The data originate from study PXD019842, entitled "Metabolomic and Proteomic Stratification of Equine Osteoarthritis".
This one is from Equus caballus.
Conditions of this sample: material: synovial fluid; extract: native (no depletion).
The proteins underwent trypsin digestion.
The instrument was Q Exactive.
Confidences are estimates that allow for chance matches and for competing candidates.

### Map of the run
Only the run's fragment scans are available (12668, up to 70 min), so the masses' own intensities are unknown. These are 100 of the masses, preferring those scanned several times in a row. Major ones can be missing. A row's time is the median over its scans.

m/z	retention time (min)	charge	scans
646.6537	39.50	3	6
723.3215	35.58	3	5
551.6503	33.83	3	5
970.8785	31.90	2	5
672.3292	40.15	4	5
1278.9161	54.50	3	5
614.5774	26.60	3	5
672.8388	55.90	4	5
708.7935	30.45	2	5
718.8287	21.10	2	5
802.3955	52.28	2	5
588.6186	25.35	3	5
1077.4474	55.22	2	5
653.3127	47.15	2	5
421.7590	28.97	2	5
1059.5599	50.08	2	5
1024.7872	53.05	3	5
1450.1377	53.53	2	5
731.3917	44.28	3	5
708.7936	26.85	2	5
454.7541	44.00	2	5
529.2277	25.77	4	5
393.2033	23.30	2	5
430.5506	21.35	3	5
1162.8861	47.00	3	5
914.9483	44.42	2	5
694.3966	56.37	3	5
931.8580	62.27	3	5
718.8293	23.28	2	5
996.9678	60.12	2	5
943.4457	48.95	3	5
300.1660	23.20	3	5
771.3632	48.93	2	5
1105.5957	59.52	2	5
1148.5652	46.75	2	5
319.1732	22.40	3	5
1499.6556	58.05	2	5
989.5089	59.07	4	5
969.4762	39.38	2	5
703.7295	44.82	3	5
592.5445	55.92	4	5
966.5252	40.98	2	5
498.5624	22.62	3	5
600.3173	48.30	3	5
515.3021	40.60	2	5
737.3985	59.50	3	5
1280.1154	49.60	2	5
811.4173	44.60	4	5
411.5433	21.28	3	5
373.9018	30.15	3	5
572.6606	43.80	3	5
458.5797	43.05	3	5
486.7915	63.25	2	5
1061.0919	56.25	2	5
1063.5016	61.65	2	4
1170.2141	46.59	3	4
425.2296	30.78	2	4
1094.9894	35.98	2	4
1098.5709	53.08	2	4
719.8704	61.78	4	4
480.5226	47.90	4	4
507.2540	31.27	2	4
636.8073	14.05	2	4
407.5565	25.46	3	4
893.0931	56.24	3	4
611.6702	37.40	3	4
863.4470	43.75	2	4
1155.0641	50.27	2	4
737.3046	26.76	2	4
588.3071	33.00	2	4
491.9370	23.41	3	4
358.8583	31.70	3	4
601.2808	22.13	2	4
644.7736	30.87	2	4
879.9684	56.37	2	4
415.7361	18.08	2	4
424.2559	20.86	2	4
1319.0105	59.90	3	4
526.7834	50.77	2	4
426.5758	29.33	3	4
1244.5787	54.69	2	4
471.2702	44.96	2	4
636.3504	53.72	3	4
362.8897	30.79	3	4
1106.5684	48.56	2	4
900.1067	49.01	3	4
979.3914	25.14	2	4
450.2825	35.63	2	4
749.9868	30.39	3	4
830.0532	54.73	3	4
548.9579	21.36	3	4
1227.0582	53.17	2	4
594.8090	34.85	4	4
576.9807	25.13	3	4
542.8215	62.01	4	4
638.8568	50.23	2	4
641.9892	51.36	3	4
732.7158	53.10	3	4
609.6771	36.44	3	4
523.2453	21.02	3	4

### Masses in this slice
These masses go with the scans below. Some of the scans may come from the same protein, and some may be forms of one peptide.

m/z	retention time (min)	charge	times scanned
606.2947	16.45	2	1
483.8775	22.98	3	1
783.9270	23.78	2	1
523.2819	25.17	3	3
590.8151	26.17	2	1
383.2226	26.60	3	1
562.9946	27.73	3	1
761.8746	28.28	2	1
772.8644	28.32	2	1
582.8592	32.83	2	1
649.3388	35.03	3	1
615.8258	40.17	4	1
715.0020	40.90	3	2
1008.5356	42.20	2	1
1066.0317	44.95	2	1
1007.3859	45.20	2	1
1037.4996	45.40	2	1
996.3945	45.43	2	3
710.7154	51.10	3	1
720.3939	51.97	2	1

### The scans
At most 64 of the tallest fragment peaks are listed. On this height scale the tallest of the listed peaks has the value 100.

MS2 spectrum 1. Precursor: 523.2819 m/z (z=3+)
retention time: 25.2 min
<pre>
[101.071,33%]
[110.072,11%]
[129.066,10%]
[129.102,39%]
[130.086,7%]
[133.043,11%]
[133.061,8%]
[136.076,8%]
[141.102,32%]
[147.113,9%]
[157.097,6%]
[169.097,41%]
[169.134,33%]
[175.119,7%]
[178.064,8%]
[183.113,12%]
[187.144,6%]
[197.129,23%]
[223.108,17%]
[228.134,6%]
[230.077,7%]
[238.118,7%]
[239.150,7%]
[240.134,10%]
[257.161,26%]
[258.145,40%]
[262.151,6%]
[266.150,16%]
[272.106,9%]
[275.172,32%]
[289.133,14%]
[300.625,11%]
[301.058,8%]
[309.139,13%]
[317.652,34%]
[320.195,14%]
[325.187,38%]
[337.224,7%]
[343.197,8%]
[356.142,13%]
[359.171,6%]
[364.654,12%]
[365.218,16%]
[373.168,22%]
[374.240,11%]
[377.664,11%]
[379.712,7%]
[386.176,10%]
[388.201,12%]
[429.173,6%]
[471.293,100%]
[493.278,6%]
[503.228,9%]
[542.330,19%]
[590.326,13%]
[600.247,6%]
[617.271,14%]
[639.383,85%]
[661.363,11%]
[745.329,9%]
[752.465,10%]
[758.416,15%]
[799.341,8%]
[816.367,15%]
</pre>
Ranked matches:
- C[+57.0215]KVN[+0.9840]NQALPAPVQK | 0.85
- C[+57.0215]KVNN[+0.9840]QALPAPVQK | 0.10
These differ only in where the modification sits.
Source protein: a variant or close relative of Immunoglobulin heavy constant mu (IGHM, A0A5F5PLA4)
Interpreted peaks, taking the likeliest candidate: Q immonium (101.071) | y(1)-H2O (129.102) | y(1)-NH3 (130.086) | a(1) (133.043) | internal PA-CO (141.102) | y(1) (147.113) | internal PA (169.097) | internal PV-CO (169.134) | internal PV (197.129) | internal VQ (228.134) | internal N[+0.9840]N (230.077) | y(2)-H2O (257.161) | y(2)-NH3 (258.145) | internal PAP (266.150) | b(2)-NH3 (272.106) | y(2) (275.172) | b(2) (289.133) | b(5)-NH3 2+ (300.625) | b(5) 2+ (309.139) | y(6) 2+ (320.195) | internal PVQ (325.187) | internal KVN[+0.9840] (343.197) | b(6)-NH3 2+ (364.654) | internal PAPV (365.218) | b(6) 2+ (373.168) | y(3) (374.240) | b(3) (388.201) | internal N[+0.9840]NQA (429.173) | y(4) (471.293) | internal PAPVQ (493.278) | b(4) (503.228) | y(5) (542.330) | b(5)-NH3 (600.247) | b(5) (617.271) | y(6) (639.383) | b(6) (745.329) | y(7) (752.465) | b(7)-NH3 (799.341) | b(7) (816.367)

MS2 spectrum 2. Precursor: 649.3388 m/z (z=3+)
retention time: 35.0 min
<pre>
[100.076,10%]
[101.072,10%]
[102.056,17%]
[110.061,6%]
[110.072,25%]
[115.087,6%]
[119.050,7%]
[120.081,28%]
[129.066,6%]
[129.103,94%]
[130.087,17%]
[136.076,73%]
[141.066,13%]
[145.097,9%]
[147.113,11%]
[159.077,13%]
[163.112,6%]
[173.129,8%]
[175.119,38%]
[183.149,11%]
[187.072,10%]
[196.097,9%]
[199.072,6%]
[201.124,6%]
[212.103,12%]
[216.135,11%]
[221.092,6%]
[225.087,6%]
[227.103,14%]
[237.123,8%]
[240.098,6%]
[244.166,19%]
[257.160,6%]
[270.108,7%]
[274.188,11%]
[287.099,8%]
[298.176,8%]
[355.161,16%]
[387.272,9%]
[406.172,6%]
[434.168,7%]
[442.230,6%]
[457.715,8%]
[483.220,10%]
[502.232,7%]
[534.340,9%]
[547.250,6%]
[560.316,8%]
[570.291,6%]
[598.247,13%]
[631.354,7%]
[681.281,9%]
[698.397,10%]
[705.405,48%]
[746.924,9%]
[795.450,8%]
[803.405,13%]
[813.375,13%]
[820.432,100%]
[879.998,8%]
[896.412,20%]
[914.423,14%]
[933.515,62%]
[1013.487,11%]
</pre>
Ranked matches:
- KSPEQQDTVLN[+0.9840]GNFIVR | 0.99
Source protein: Inter-alpha-trypsin inhibitor heavy chain 4 (ITIH4, A0A3Q2H3F6)
Interpreted peaks: Q immonium (101.072) | E immonium (102.056) | F immonium (120.081) | internal TV-CO (173.129) | y(1) (175.119) | internal TV (201.124) | b(2) (216.135) | internal PE (227.103) | y(2)-NH3 (257.160) | y(2) (274.188) | internal N[+0.9840]GN (287.099) | internal PEQ (355.161) | y(3) (387.272) | internal N[+0.9840]GNF (434.168) | b(4) (442.230) | b(8) 2+ (457.715) | internal PEQQ (483.220) | y(4) (534.340) | b(5) (570.291) | internal PEQQD (598.247) | y(5)-NH3 (631.354) | y(6) (705.405) | y(7)-NH3 (803.405) | b(7) (813.375) | y(7) (820.432) | b(8)-H2O (896.412) | b(8) (914.423) | y(8) (933.515) | b(9) (1013.487)

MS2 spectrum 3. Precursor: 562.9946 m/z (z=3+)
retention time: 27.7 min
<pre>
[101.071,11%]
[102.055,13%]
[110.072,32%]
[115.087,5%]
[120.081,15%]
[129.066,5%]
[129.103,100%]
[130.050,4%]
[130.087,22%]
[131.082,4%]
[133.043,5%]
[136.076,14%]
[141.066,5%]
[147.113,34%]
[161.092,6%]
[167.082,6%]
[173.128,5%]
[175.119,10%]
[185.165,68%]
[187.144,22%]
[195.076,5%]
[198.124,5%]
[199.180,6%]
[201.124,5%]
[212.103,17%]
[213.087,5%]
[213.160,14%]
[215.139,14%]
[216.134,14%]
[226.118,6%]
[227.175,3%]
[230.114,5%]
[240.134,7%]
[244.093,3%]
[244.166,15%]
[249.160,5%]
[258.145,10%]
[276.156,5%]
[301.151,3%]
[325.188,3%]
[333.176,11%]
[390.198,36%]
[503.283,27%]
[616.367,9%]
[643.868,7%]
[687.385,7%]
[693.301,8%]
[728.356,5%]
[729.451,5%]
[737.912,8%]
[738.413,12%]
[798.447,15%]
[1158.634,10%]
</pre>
Ranked matches:
- LVTSKGDKELLIGGEK | 0.99
Source protein: Fibrinogen alpha chain (FGA, A0A3Q2HTG2)
Interpreted peaks: E immonium (102.055) | y(1)-H2O (129.103) | y(1)-NH3 (130.087) | y(1) (147.113) | a(2) (185.165) | b(2) (213.160) | internal GGE (244.093) | y(2)-H2O (258.145) | y(2) (276.156) | internal KGD (301.151) | y(3) (333.176) | y(4) (390.198) | y(5) (503.283) | y(6) (616.367) | y(12) 2+ (643.868) | y(13) 2+ (687.385) | y(7) (729.451) | y(14) 2+ (737.912) | y(14) 2+ isotope (738.413) | y(11) (1158.634)

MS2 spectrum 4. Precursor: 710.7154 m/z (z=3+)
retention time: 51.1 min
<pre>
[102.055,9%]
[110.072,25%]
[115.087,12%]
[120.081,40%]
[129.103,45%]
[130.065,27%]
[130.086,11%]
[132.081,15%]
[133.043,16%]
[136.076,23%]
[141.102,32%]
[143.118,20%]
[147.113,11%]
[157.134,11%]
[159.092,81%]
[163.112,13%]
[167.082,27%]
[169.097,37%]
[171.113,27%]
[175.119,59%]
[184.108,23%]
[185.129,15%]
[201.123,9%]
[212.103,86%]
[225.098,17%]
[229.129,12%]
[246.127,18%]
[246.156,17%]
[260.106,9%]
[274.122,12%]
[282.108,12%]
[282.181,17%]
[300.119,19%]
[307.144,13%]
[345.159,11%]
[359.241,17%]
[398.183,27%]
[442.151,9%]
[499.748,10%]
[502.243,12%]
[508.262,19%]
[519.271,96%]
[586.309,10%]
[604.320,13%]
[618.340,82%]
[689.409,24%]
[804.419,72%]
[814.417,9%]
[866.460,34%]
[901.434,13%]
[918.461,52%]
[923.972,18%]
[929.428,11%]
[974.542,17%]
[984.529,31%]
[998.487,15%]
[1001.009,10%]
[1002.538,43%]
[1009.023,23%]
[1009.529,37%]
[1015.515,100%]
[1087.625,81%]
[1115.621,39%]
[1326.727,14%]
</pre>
Ranked matches:
- LGLDGFRGVSLPNWVC[+57.0215]LAR | 0.99
Source protein: lysozyme (LYZ, F7CU94)
Interpreted peaks: F immonium (120.081) | C(cam) immonium (133.043) | a(2) (143.118) | internal LA-CO (157.134) | W immonium (159.092) | b(2) (171.113) | y(1) (175.119) | internal PN-CO (184.108) | internal LA (185.129) | internal SL (201.123) | internal PN (212.103) | y(2)-NH3 (229.129) | internal C[+57.0215]L-CO (246.127) | y(2) (246.156) | internal VC[+57.0215] (260.106) | internal C[+57.0215]L (274.122) | internal C[+57.0215]LA (345.159) | y(3) (359.241) | internal PNW (398.183) | y(8)-NH3 2+ (499.748) | y(4)-NH3 (502.243) | y(8) 2+ (508.262) | y(4) (519.271) | y(5) (618.340) | y(6) (804.419) | y(15) 2+ (866.460) | y(7)-NH3 (901.434) | y(7) (918.461) | y(16) 2+ (923.972) | a(10) (974.542) | b(10)-H2O (984.529) | y(8)-NH3 (998.487) | b(10) (1002.538) | y(18) 2+ (1009.023) | y(18) 2+ isotope (1009.529) | y(8) (1015.515) | a(11) (1087.625) | b(11) (1115.621) | b(13) (1326.727)

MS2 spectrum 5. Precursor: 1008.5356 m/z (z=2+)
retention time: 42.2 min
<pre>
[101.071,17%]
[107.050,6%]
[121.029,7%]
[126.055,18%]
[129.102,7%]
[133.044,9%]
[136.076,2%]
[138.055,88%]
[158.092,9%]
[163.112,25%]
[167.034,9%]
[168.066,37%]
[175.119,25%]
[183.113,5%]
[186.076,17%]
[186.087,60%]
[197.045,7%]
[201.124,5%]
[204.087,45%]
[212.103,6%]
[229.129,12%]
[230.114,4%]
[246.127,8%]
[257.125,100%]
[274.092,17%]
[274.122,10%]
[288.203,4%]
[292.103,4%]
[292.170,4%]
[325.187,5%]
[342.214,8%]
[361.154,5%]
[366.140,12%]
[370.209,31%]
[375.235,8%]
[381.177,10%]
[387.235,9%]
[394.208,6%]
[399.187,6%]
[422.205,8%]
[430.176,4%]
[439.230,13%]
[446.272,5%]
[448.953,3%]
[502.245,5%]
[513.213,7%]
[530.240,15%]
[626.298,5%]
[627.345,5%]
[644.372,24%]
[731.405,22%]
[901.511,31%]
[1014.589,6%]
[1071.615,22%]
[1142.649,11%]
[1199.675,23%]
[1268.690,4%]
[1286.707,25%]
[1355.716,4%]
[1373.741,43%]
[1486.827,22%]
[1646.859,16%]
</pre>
Ranked matches:
- [+57.0215]-AGALC[+57.0215]LSSGAGLGLSPTASLR | 0.65
Source protein: Alpha-2-macroglobulin (A2M, F6RI47), if the peptide is right
Interpreted peaks: a(1) (101.071) | C(cam) immonium (133.044) | a(2) (158.092) | y(1) (175.119) | internal LS-H2O (183.113) | b(2) (186.087) | internal LS (201.124) | a(3) (229.129) | internal LC[+57.0215]-CO (246.127) | b(3) (257.125) | internal LC[+57.0215] (274.122) | y(2) (288.203) | a(4) (342.214) | internal C[+57.0215]LS (361.154) | b(4) (370.209) | y(3) (375.235) | y(4) (446.272) | a(5) (502.245) | b(5) (530.240) | y(6)-NH3 (627.345) | y(6) (644.372) | y(7) (731.405) | y(9) (901.511) | y(10) (1014.589) | y(11) (1071.615) | y(12) (1142.649) | y(13) (1199.675) | y(14)-H2O (1268.690) | y(14) (1286.707) | y(15) (1373.741) | y(16) (1486.827) | y(17) (1646.859)

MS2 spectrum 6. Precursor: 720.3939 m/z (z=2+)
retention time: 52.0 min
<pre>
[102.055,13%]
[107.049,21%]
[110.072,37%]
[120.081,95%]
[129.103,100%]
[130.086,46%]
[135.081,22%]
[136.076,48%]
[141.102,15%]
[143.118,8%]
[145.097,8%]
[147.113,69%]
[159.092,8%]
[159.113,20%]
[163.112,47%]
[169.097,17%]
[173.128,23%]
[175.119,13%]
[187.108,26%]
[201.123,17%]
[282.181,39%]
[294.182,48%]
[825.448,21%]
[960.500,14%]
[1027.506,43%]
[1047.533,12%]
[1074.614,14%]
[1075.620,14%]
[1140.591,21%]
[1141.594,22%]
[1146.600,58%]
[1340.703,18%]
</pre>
Ranked matches:
- VSLLSDLLPADFK with a sodium ion in place of a proton (+21.982 Da) (unlocalised) | 0.90
Source protein: Fibrinogen alpha chain (FGA, A0A3Q2HTG2)
Interpreted peaks: F immonium (120.081) | y(1)-H2O (129.103) | y(1)-NH3 (130.086) | y(1) (147.113) | a(2) (159.113) | b(2)-H2O (169.097) | internal SL-CO (173.128) | b(2) (187.108) | internal SL (201.123) | b(3)-H2O (282.181) | y(2) (294.182) | y(7) (825.448) | y(9) (1027.506) | y(10) (1140.591) | y(10) isotope (1141.594) | b(11) (1146.600) | y(12) (1340.703)

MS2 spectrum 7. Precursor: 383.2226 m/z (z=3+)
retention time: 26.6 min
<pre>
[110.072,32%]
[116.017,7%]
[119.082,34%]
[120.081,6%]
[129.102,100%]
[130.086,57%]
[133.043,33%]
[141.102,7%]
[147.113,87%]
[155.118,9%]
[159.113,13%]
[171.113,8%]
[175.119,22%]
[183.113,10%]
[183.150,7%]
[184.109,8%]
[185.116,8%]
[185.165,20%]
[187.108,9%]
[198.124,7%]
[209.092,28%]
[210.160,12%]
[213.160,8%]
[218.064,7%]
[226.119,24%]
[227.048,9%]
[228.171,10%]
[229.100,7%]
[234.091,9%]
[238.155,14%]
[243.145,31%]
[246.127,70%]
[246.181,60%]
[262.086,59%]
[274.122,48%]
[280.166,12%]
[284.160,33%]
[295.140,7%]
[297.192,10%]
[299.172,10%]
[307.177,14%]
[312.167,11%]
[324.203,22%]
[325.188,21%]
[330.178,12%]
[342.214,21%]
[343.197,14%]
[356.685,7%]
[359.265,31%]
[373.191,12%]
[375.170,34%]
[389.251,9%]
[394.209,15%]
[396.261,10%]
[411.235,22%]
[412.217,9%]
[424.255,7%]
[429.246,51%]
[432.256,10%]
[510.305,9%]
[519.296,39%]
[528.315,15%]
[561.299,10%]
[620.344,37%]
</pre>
Ranked matches:
- NKVSVTC[+57.0215]LVK | 0.99
Source protein: Immunoglobulin heavy constant mu (IGHM, A0A5F5PLA4)
Interpreted peaks: y(1)-H2O (129.102) | y(1)-NH3 (130.086) | C(cam) immonium (133.043) | y(1) (147.113) | b(2)-NH3 (226.119) | y(2)-H2O (228.171) | b(2) (243.145) | y(2) (246.181) | b(3)-H2O (324.203) | b(3)-NH3 (325.188) | b(3) (342.214) | y(3) (359.265) | internal C[+57.0215]LV (373.191) | internal TC[+57.0215]L (375.170) | b(4)-H2O (411.235) | b(4)-NH3 (412.217) | b(4) (429.246) | b(5)-H2O (510.305) | y(4) (519.296) | b(5) (528.315) | y(5) (620.344)

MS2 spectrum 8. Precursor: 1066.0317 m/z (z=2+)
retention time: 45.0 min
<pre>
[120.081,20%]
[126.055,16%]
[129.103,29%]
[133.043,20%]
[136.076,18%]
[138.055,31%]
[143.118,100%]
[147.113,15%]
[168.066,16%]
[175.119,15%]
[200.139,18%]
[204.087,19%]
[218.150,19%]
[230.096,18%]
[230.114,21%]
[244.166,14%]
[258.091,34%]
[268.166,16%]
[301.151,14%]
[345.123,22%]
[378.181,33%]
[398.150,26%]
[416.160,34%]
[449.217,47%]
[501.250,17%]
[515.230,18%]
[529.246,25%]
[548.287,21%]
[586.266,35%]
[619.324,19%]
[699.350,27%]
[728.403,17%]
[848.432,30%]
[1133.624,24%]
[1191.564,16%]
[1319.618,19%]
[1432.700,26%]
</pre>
Ranked matches:
- [+57.0215]-IPC[+57.0215]SALLQDDITQAVAC[+57.0215]AK | 0.60
Source protein: lysozyme (LYZ, F7CU94), if the peptide is right
Interpreted peaks: y(1)-H2O (129.103) | C(cam) immonium (133.043) | a(1) (143.118) | y(1) (147.113) | y(2)-H2O (200.139) | y(2) (218.150) | internal PC[+57.0215]-CO (230.096) | internal TQ (230.114) | internal PC[+57.0215] (258.091) | b(2) (268.166) | internal TQA (301.151) | internal PC[+57.0215]S (345.123) | y(3) (378.181) | internal PC[+57.0215]SA (416.160) | y(4) (449.217) | b(4) (515.230) | internal PC[+57.0215]SAL (529.246) | y(5) (548.287) | b(5) (586.266) | y(6) (619.324) | b(6) (699.350) | y(8) (848.432) | y(11) (1191.564) | y(12) (1319.618) | y(13) (1432.700)

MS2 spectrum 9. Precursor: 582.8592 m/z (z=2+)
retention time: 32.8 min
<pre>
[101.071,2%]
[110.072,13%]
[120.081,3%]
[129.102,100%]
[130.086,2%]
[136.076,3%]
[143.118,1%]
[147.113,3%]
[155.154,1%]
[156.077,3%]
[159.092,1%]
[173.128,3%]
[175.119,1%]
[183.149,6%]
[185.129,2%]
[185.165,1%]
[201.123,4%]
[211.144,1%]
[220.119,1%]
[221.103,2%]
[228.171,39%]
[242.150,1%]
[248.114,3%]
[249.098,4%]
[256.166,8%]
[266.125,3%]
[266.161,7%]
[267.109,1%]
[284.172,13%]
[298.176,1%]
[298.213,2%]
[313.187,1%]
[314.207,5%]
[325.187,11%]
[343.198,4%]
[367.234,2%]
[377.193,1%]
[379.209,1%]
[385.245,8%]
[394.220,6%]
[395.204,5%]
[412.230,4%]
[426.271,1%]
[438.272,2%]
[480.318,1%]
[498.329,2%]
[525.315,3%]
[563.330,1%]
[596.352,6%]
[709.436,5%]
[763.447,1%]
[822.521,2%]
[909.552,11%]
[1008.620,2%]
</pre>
Ranked matches:
- [+57.0215]-VVSILAIQHK | 0.90
Source protein: Immunoglobulin heavy constant mu (IGHM, A0A5F5PLA4)
Interpreted peaks: Q immonium (101.071) | H immonium (110.072) | a(1) (129.102) | y(1)-NH3 (130.086) | y(1) (147.113) | internal SI-CO (173.128) | internal LA (185.129) | internal SI (201.123) | a(2) (228.171) | internal IQ (242.150) | b(2) (256.166) | internal QH (266.125) | y(2)-H2O (266.161) | y(2) (284.172) | internal ILA (298.213) | internal AIQ (313.187) | internal SIL (314.207) | b(3)-H2O (325.187) | b(3) (343.198) | internal IQH (379.209) | internal SILA (385.245) | y(3)-H2O (394.220) | y(3)-NH3 (395.204) | y(3) (412.230) | internal LAIQ (426.271) | b(4)-H2O (438.272) | y(4) (525.315) | y(5) (596.352) | y(6) (709.436) | y(7) (822.521) | y(8) (909.552) | y(9) (1008.620)

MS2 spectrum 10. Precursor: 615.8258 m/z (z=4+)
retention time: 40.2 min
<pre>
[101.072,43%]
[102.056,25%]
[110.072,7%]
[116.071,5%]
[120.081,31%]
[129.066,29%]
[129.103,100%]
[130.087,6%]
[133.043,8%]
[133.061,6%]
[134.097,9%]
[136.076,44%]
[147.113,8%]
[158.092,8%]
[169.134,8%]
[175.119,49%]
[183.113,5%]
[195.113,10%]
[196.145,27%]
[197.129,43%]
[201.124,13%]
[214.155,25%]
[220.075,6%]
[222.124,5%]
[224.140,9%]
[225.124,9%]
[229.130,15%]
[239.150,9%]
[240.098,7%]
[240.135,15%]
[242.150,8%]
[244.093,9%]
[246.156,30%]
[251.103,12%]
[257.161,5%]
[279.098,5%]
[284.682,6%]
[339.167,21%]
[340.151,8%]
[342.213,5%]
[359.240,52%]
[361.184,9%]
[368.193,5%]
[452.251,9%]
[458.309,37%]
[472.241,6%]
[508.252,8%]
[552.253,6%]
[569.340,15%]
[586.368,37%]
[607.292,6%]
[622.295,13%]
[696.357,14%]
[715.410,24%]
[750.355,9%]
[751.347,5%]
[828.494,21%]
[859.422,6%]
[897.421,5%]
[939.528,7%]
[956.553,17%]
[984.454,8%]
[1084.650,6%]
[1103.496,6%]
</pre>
Ranked matches:
- QIDLKDYEDQQKQLEQVIAR | 0.99
Source protein: Fibrinogen alpha chain (FGA, A0A3Q2HTG2)
Interpreted peaks: a(1) (101.072) | E immonium (102.056) | Y immonium (136.076) | y(1)-NH3 (158.092) | y(1) (175.119) | a(2) (214.155) | b(2)-H2O (224.140) | b(2)-NH3 (225.124) | y(2)-NH3 (229.130) | b(2) (242.150) | internal DQ (244.093) | y(2) (246.156) | internal DY-CO (251.103) | internal QK (257.161) | internal DY (279.098) | b(3)-H2O (339.167) | b(3)-NH3 (340.151) | y(3)-NH3 (342.213) | y(3) (359.240) | b(4)-H2O (452.251) | y(4) (458.309) | internal DLKD (472.241) | b(9)-NH3 2+ (552.253) | y(5)-NH3 (569.340) | y(5) (586.368) | b(6)-NH3 (696.357) | y(6) (715.410) | y(7) (828.494) | b(7)-NH3 (859.422) | y(8)-NH3 (939.528) | y(8) (956.553) | y(9) (1084.650) | b(9)-NH3 (1103.496)

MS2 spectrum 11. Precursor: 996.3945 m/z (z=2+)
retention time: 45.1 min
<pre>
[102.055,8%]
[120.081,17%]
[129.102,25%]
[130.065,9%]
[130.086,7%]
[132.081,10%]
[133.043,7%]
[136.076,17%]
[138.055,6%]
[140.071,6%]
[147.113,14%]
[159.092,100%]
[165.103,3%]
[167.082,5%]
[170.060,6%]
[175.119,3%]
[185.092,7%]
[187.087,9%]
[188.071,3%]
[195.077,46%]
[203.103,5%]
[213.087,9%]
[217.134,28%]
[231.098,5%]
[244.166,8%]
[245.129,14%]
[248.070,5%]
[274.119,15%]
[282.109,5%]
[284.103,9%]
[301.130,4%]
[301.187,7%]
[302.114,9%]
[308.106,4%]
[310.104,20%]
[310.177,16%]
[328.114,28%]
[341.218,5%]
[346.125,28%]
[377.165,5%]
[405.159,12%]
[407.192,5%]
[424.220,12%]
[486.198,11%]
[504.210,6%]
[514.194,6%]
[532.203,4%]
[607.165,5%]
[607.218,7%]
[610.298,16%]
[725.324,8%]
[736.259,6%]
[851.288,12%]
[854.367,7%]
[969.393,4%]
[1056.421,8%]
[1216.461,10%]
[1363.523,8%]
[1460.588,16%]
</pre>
Ranked matches:
- ETDWPFC[+57.0215]SDEDWNYK | 0.99
Source protein: Fibrinogen alpha chain (FGA, A0A3Q2HTG2)
Interpreted peaks: a(1) (102.055) | F immonium (120.081) | y(1)-H2O (129.102) | y(1)-NH3 (130.086) | C(cam) immonium (133.043) | Y immonium (136.076) | y(1) (147.113) | W immonium (159.092) | a(2) (203.103) | b(2)-H2O (213.087) | internal PF-CO (217.134) | b(2) (231.098) | internal PF (245.129) | internal C[+57.0215]S (248.070) | internal DW-CO (274.119) | internal WN (301.130) | internal DW (302.114) | internal FC[+57.0215] (308.106) | y(2) (310.177) | b(3)-H2O (328.114) | b(3) (346.125) | internal PFC[+57.0215] (405.159) | y(3)-NH3 (407.192) | y(3) (424.220) | a(4) (504.210) | b(4)-H2O (514.194) | b(4) (532.203) | internal PFC[+57.0215]SD (607.218) | y(4) (610.298) | y(5) (725.324) | internal PFC[+57.0215]SDE (736.259) | y(6) (854.367) | y(7) (969.393) | y(8) (1056.421) | y(9) (1216.461) | y(10) (1363.523) | y(11) (1460.588)

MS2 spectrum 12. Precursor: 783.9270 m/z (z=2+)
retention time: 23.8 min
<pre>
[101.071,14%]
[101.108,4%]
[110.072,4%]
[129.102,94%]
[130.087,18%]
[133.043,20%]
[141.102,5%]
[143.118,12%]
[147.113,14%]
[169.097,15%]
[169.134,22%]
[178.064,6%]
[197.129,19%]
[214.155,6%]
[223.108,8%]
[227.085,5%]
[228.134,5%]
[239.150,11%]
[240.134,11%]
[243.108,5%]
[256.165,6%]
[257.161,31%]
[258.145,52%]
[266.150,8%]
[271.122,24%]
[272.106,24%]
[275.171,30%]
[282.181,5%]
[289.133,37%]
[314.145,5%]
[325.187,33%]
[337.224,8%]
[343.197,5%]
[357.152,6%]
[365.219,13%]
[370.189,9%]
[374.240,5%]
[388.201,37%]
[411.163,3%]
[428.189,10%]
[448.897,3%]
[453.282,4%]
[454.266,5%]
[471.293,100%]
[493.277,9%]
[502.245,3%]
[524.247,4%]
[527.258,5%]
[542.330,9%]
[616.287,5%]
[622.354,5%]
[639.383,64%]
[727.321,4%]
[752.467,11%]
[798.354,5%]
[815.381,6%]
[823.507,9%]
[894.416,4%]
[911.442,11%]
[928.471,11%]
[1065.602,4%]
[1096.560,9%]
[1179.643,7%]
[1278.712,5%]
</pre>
Compared with scan 1, this peptide measures about 0.98 Da lighter. Recurring here: scan 1's b(3), y(1), y(2), y(3), y(4), y(5), y(6) and y(7). Moved by the same mass: scan 1's b(4) to 502.245, b(5) to 616.287, b(7) to 815.381.
Ranked matches:
- C[+57.0215]KVNNQALPAPVQK | 0.99
Source protein: a variant or close relative of Immunoglobulin heavy constant mu (IGHM, A0A5F5PLA4)
Interpreted peaks: Q immonium (101.071) | K immonium (101.108) | y(1)-H2O (129.102) | y(1)-NH3 (130.087) | a(1) (133.043) | internal PA-CO (141.102) | y(1) (147.113) | internal PA (169.097) | internal PV-CO (169.134) | internal PV (197.129) | internal VQ (228.134) | internal NQ (243.108) | y(2)-H2O (257.161) | y(2)-NH3 (258.145) | internal PAP (266.150) | b(2)-H2O (271.122) | b(2)-NH3 (272.106) | y(2) (275.171) | internal ALP (282.181) | b(2) (289.133) | internal NQA (314.145) | internal PVQ (325.187) | internal NNQ (357.152) | internal PAPV (365.219) | b(3)-H2O (370.189) | y(3) (374.240) | b(3) (388.201) | internal NNQA (428.189) | y(4)-H2O (453.282) | y(4)-NH3 (454.266) | y(4) (471.293) | internal PAPVQ (493.277) | b(4) (502.245) | y(5) (542.330) | b(5) (616.287) | y(6)-NH3 (622.354) | y(6) (639.383) | b(6)-NH3 (727.321) | y(7) (752.467) | b(7)-NH3 (798.354) | b(7) (815.381) | y(8) (823.507) | b(8)-NH3 (911.442) | b(8) (928.471) | y(10) (1065.602) | b(10) (1096.560) | y(11) (1179.643) | y(12) (1278.712)

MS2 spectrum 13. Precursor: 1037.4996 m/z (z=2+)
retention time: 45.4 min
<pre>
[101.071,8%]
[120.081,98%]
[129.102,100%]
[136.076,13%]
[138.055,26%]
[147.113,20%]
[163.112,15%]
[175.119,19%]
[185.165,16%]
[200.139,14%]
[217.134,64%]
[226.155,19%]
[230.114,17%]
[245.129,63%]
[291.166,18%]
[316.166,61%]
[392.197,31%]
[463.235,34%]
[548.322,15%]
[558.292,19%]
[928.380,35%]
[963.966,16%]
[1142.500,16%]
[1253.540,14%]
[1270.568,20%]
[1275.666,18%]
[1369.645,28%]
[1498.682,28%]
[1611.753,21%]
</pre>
Ranked matches:
- FPFALEVQTLPQTC[+57.0215]EGSK with a sodium ion in place of a proton (+21.982 Da); the site is not settled | 0.90
Source protein: Alpha-2-macroglobulin (A2M, F6RI47)
Interpreted peaks: Q immonium (101.071) | F immonium (120.081) | y(1)-H2O (129.102) | y(1) (147.113) | a(2) (217.134) | internal QT (230.114) | b(2) (245.129) | y(3) (291.166) | internal PFA (316.166) | b(3) (392.197) | b(4) (463.235) | internal PFALE (558.292) | y(8) (928.380) | y(17) 2+ (963.966) | y(11)-NH3 (1253.540) | y(11) (1270.568) | y(12) (1369.645) | y(13) (1498.682) | y(14) (1611.753)

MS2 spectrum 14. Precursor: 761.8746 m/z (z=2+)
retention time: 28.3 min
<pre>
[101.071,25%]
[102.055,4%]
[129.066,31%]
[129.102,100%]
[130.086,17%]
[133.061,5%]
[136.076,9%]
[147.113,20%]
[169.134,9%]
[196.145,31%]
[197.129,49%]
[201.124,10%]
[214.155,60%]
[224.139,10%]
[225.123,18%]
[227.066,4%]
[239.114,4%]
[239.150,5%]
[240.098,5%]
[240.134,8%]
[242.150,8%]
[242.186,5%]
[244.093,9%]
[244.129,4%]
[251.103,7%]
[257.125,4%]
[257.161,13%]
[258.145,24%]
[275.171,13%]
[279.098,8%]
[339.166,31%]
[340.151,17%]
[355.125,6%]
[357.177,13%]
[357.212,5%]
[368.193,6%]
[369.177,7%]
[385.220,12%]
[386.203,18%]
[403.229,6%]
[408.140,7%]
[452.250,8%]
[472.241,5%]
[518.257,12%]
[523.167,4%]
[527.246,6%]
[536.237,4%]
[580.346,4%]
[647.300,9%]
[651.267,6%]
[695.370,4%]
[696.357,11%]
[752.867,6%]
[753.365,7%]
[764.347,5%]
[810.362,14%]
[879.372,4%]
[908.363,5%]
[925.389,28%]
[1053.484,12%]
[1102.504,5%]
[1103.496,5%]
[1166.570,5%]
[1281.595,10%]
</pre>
Ranked matches:
- QIDLKDYEDQQK | 0.99
Source protein: Fibrinogen alpha chain (FGA, A0A3Q2HTG2)
Interpreted peaks: a(1) (101.071) | E immonium (102.055) | y(1)-H2O (129.102) | y(1)-NH3 (130.086) | Y immonium (136.076) | y(1) (147.113) | a(2) (214.155) | b(2)-H2O (224.139) | b(2)-NH3 (225.123) | b(2) (242.150) | internal LK (242.186) | internal DQ (244.093) | internal KD (244.129) | internal DY-CO (251.103) | internal QQ (257.125) | y(2)-H2O (257.161) | y(2)-NH3 (258.145) | y(2) (275.171) | internal DY (279.098) | b(3)-H2O (339.166) | b(3)-NH3 (340.151) | b(3) (357.177) | internal DLK (357.212) | y(3)-H2O (385.220) | y(3)-NH3 (386.203) | y(3) (403.229) | internal DYE (408.140) | b(4)-H2O (452.250) | internal DLKD (472.241) | y(4) (518.257) | internal DYED (523.167) | y(8) 2+ (527.246) | internal KDYE (536.237) | b(5)-H2O (580.346) | y(5) (647.300) | b(6)-H2O (695.370) | b(6)-NH3 (696.357) | precursor-H2O 2+ (752.867) | precursor-NH3 2+ (753.365) | y(6) (810.362) | y(7)-NH3 (908.363) | y(7) (925.389) | y(8) (1053.484) | b(9)-H2O (1102.504) | b(9)-NH3 (1103.496) | y(9) (1166.570) | y(10) (1281.595)

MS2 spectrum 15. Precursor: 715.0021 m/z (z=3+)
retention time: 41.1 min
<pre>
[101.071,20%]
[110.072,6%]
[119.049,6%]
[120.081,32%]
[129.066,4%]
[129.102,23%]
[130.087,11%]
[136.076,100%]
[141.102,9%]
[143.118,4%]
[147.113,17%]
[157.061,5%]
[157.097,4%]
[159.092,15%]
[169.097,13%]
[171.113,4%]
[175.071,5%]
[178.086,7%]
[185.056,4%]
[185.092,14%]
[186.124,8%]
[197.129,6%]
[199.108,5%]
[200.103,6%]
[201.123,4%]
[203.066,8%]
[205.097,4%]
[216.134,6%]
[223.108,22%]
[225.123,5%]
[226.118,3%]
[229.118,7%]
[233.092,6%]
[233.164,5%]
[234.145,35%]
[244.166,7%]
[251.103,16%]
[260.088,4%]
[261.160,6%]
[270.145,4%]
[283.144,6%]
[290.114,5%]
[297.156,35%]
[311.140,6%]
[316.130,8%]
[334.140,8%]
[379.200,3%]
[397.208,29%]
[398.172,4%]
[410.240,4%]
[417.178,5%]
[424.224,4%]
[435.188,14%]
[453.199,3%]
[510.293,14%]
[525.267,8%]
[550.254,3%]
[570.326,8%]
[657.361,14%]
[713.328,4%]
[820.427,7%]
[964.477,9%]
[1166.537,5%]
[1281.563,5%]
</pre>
Ranked matches:
- YSTTPAQLDSDGSYFLYSK | 0.99
Source protein: Immunoglobulin heavy constant mu (IGHM, A0A5F5PLA4)
Interpreted peaks: Q immonium (101.071) | F immonium (120.081) | y(1)-H2O (129.102) | y(1)-NH3 (130.087) | Y immonium (136.076) | internal PA-CO (141.102) | y(1) (147.113) | internal PA (169.097) | internal DS-CO (175.071) | internal DS-H2O (185.056) | y(3) 2+ (199.108) | internal AQ (200.103) | internal LD-CO (201.123) | internal DS (203.066) | y(2)-H2O (216.134) | a(2) (223.108) | internal LD (229.118) | b(2)-H2O (233.092) | internal FL-CO (233.164) | y(2) (234.145) | b(2) (251.103) | internal SDG (260.088) | internal FL (261.160) | internal TPA (270.145) | internal YF-CO (283.144) | internal PAQ (297.156) | internal YF (311.140) | b(3)-H2O (334.140) | y(3)-H2O (379.200) | y(3) (397.208) | internal SYF (398.172) | internal PAQL (410.240) | internal YFL (424.224) | b(4)-H2O (435.188) | b(4) (453.199) | y(4) (510.293) | internal PAQLD (525.267) | b(5) (550.254) | y(5) (657.361) | y(6) (820.427) | y(8) (964.477) | y(10) (1166.537) | y(11) (1281.563)

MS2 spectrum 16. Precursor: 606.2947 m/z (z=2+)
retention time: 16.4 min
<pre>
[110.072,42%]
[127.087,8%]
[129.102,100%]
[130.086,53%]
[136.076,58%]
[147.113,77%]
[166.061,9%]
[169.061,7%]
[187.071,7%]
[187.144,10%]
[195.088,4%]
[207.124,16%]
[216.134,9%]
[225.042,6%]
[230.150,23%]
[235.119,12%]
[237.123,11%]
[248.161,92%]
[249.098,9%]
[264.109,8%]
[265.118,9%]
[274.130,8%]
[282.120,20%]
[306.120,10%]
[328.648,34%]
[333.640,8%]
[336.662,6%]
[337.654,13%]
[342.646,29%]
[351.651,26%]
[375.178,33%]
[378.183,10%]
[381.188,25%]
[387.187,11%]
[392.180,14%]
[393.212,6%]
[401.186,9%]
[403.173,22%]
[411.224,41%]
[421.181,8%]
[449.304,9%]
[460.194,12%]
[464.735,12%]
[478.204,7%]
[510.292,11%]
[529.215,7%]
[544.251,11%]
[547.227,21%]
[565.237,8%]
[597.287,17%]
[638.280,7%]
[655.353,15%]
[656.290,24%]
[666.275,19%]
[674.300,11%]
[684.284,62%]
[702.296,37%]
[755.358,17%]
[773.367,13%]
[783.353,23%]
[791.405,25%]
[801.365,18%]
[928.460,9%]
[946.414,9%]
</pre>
Ranked matches:
- EGPHGSHVYTK | 0.99
Source protein: Alpha-2-macroglobulin (A2M, F6RI47)
Interpreted peaks: H immonium (110.072) | y(1)-H2O (129.102) | y(1)-NH3 (130.086) | Y immonium (136.076) | y(1) (147.113) | b(2)-H2O (169.061) | b(2) (187.071) | internal HG (195.088) | internal PH-CO (207.124) | y(2)-H2O (230.150) | internal PH (235.119) | internal YT-CO (237.123) | y(2) (248.161) | internal HGS-H2O (264.109) | internal YT (265.118) | internal HGS (282.120) | b(7)-H2O 2+ (342.646) | b(7) 2+ (351.651) | internal GSHV (381.188) | b(8)-H2O 2+ (392.180) | y(3)-H2O (393.212) | b(8) 2+ (401.186) | b(4)-H2O (403.173) | y(3) (411.224) | b(4) (421.181) | b(5)-H2O (460.194) | y(8) 2+ (464.735) | b(5) (478.204) | y(4) (510.292) | b(6)-H2O (547.227) | b(6) (565.237) | precursor-H2O 2+ (597.287) | a(7) (674.300) | b(7)-H2O (684.284) | b(7) (702.296) | a(8) (773.367) | b(8)-H2O (783.353) | y(7) (791.405) | b(8) (801.365) | y(8) (928.460) | b(9)-H2O (946.414)

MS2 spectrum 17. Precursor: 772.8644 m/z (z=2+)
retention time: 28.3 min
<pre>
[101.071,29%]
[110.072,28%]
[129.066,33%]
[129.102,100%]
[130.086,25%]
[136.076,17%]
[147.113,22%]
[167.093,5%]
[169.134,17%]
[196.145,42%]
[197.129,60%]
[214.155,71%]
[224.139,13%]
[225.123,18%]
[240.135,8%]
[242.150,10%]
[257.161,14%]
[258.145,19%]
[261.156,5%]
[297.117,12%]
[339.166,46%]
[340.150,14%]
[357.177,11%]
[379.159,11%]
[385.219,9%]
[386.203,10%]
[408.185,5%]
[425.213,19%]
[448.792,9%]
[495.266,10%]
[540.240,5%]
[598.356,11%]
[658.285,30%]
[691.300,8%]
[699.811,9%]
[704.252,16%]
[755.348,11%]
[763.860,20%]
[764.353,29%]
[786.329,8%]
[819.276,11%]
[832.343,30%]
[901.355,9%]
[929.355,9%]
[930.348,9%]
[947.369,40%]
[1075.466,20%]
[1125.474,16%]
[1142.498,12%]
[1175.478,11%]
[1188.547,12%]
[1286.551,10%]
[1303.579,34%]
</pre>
Compared with scan 14, this peptide measures about 21.98 Da heavier. Shared peaks include that scan's b(2), b(3) and y(1). Moved by the same mass: scan 14's y(4) to 540.240, y(6) to 832.343, y(7) to 947.369, y(8) to 1075.466, y(9) to 1188.547.
Ranked matches:
- QIDLKDYEDQQK with a sodium ion in place of a proton (+21.982 Da); the site is not settled | 0.90
Source protein: Fibrinogen alpha chain (FGA, A0A3Q2HTG2)
Interpreted peaks: a(1) (101.071) | y(1)-H2O (129.102) | y(1)-NH3 (130.086) | Y immonium (136.076) | y(1) (147.113) | a(2) (214.155) | b(2)-H2O (224.139) | b(2)-NH3 (225.123) | b(2) (242.150) | y(2)-H2O (257.161) | y(2)-NH3 (258.145) | b(3)-H2O (339.166) | b(3)-NH3 (340.150) | b(3) (357.177) | y(3)-H2O (385.219) | y(3)-NH3 (386.203) | y(4) (540.240) | b(5) (598.356) | b(11)-NH3 2+ (691.300) | b(11) 2+ (699.811) | precursor-H2O 2+ (763.860) | precursor-NH3 2+ (764.353) | y(6) (832.343) | y(7)-H2O (929.355) | y(7)-NH3 (930.348) | y(7) (947.369) | y(8) (1075.466) | b(9)-NH3 (1125.474) | b(9) (1142.498) | y(9) (1188.547) | y(10)-NH3 (1286.551) | y(10) (1303.579)

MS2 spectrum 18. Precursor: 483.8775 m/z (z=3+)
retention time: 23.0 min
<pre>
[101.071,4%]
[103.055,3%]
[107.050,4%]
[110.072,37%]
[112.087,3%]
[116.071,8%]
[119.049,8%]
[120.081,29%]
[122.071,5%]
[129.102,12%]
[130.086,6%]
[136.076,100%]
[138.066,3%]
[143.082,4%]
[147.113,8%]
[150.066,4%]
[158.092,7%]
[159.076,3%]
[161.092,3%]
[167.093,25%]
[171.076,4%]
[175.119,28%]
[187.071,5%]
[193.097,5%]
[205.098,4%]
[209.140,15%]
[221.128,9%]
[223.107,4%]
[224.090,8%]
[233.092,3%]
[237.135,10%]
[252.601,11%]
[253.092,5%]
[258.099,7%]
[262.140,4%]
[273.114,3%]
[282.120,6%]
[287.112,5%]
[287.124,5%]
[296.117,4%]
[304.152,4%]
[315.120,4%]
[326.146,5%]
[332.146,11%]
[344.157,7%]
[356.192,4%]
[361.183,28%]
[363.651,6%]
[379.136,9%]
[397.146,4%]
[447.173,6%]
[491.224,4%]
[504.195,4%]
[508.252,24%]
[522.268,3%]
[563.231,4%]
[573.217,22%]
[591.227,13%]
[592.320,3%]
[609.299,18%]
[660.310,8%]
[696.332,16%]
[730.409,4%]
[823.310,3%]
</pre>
Ranked matches:
- [+57.0215]-HHDGSYSTFGER | 0.60
- HH[+57.0215]DGSYSTFGER | 0.10
These differ only in where the modification sits.
Source protein: Alpha-2-macroglobulin (A2M, F6RI47), if the peptide is right
Interpreted peaks, taking the likeliest candidate: H immonium (110.072) | R-NH3 immonium (112.087) | F immonium (120.081) | Y immonium (136.076) | y(1)-NH3 (158.092) | internal GE-CO (159.076) | a(1) (167.093) | y(1) (175.119) | internal GE (187.071) | internal FG (205.098) | b(3) 2+ (224.090) | b(4) 2+ (252.601) | internal HD (253.092) | b(5)-H2O 2+ (287.112) | b(5) 2+ (296.117) | a(2) (304.152) | b(2) (332.146) | y(3)-NH3 (344.157) | y(3) (361.183) | internal HDGS (397.146) | b(3) (447.173) | y(4)-NH3 (491.224) | b(4) (504.195) | y(4) (508.252) | a(5) (563.231) | b(5)-H2O (573.217) | b(5) (591.227) | y(5) (609.299) | y(6) (696.332) | b(7)-H2O (823.310)

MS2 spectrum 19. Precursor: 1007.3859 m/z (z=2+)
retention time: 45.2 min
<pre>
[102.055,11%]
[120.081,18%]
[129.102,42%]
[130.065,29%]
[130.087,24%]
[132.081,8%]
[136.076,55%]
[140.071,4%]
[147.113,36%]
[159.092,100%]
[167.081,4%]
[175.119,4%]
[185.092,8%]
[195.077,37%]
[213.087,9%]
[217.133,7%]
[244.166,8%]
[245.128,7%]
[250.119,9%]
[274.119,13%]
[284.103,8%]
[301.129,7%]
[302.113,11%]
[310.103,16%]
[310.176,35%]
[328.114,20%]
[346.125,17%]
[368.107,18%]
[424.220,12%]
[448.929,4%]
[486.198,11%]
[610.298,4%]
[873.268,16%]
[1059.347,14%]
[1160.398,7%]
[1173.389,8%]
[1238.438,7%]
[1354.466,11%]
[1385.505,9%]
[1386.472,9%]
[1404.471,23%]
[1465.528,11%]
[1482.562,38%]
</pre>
Compared with scan 11, this peptide measures about 21.98 Da heavier. Shared peaks include that scan's b(3), y(1), y(2), y(3) and y(4). Moved by the same mass: scan 11's y(9) to 1238.438, y(10) to 1385.505, y(11) to 1482.562.
Ranked matches:
- ETDWPFC[+57.0215]SDEDWNYK, carrying a sodium ion in place of a proton (+21.982 Da) at an undetermined site | 0.90
Source protein: Fibrinogen alpha chain (FGA, A0A3Q2HTG2)
Interpreted peaks: a(1) (102.055) | F immonium (120.081) | y(1)-H2O (129.102) | y(1)-NH3 (130.087) | Y immonium (136.076) | y(1) (147.113) | W immonium (159.092) | b(2)-H2O (213.087) | internal PF-CO (217.133) | internal PF (245.128) | internal DW-CO (274.119) | internal WN (301.129) | internal DW (302.113) | y(2) (310.176) | b(3)-H2O (328.114) | b(3) (346.125) | y(3) (424.220) | y(4) (610.298) | b(9) (1160.398) | y(9) (1238.438) | y(10) (1385.505) | b(11) (1404.471) | y(11)-NH3 (1465.528) | y(11) (1482.562)

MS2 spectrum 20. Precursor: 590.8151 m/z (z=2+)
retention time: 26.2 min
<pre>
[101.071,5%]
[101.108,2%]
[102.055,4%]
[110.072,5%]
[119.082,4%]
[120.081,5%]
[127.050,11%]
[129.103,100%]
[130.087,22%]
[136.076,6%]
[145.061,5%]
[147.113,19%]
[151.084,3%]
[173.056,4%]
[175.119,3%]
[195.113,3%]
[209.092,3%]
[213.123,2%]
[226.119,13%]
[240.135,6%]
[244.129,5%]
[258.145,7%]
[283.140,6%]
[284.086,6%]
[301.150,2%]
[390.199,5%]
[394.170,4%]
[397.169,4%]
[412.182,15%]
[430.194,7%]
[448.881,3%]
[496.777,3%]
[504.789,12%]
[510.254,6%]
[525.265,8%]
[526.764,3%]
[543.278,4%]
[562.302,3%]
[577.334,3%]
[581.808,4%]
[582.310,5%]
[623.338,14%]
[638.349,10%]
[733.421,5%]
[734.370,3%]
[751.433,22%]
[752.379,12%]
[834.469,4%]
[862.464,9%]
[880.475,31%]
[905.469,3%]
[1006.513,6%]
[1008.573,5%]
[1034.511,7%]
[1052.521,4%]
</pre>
Ranked matches: unknown

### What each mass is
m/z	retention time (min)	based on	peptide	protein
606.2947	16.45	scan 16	EGPHGSHVYTK	A2M
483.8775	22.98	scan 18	[+57.0215]-HHDGSYSTFGER (uncertain)	A2M, if the peptide is right
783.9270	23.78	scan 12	C[+57.0215]KVNNQALPAPVQK	a variant or close relative of IGHM
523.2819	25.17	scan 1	C[+57.0215]KVN[+0.9840]NQALPAPVQK (site uncertain)	a variant or close relative of IGHM
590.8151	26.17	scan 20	unassigned	-
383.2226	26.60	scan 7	NKVSVTC[+57.0215]LVK	IGHM
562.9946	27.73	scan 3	LVTSKGDKELLIGGEK	FGA
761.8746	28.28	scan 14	QIDLKDYEDQQK	FGA
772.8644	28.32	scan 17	QIDLKDYEDQQK with a sodium ion in place of a proton (+21.982 Da) (unlocalised)	FGA
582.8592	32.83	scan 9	[+57.0215]-VVSILAIQHK	IGHM
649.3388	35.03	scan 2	KSPEQQDTVLN[+0.9840]GNFIVR	ITIH4
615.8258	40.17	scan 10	QIDLKDYEDQQKQLEQVIAR	FGA
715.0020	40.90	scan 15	YSTTPAQLDSDGSYFLYSK	IGHM
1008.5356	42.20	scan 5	[+57.0215]-AGALC[+57.0215]LSSGAGLGLSPTASLR (uncertain)	A2M, if the peptide is right
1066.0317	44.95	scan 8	[+57.0215]-IPC[+57.0215]SALLQDDITQAVAC[+57.0215]AK (uncertain)	LYZ, if the peptide is right
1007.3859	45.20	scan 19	ETDWPFC[+57.0215]SDEDWNYK and a sodium ion in place of a proton (+21.982 Da), position not fixed by the fragments	FGA
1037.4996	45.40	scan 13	FPFALEVQTLPQTC[+57.0215]EGSK with a sodium ion in place of a proton (+21.982 Da) (unlocalised)	A2M
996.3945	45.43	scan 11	ETDWPFC[+57.0215]SDEDWNYK	FGA
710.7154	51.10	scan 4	LGLDGFRGVSLPNWVC[+57.0215]LAR	LYZ
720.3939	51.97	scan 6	VSLLSDLLPADFK, carrying a sodium ion in place of a proton (+21.982 Da) at an undetermined site	FGA

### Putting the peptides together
- Scans 1, 7, 9, 12 and 15: 4 peptides of Immunoglobulin heavy constant mu (IGHM, A0A5F5PLA4) or of its close relatives.
- Scans 3, 6, 10, 11, 14, 17 and 19: 5 peptides of Fibrinogen alpha chain (FGA, A0A3Q2HTG2). These scans cover residues 46-60, 188-207, 223-235 and 539-554 of its 733 residues.
- Scans 13 and 16: 2 peptides of Alpha-2-macroglobulin (A2M, F6RI47). These scans cover residues 1140-1150 and 1341-1358 of its 1476 residues. Scans 5 and 18 may belong here too.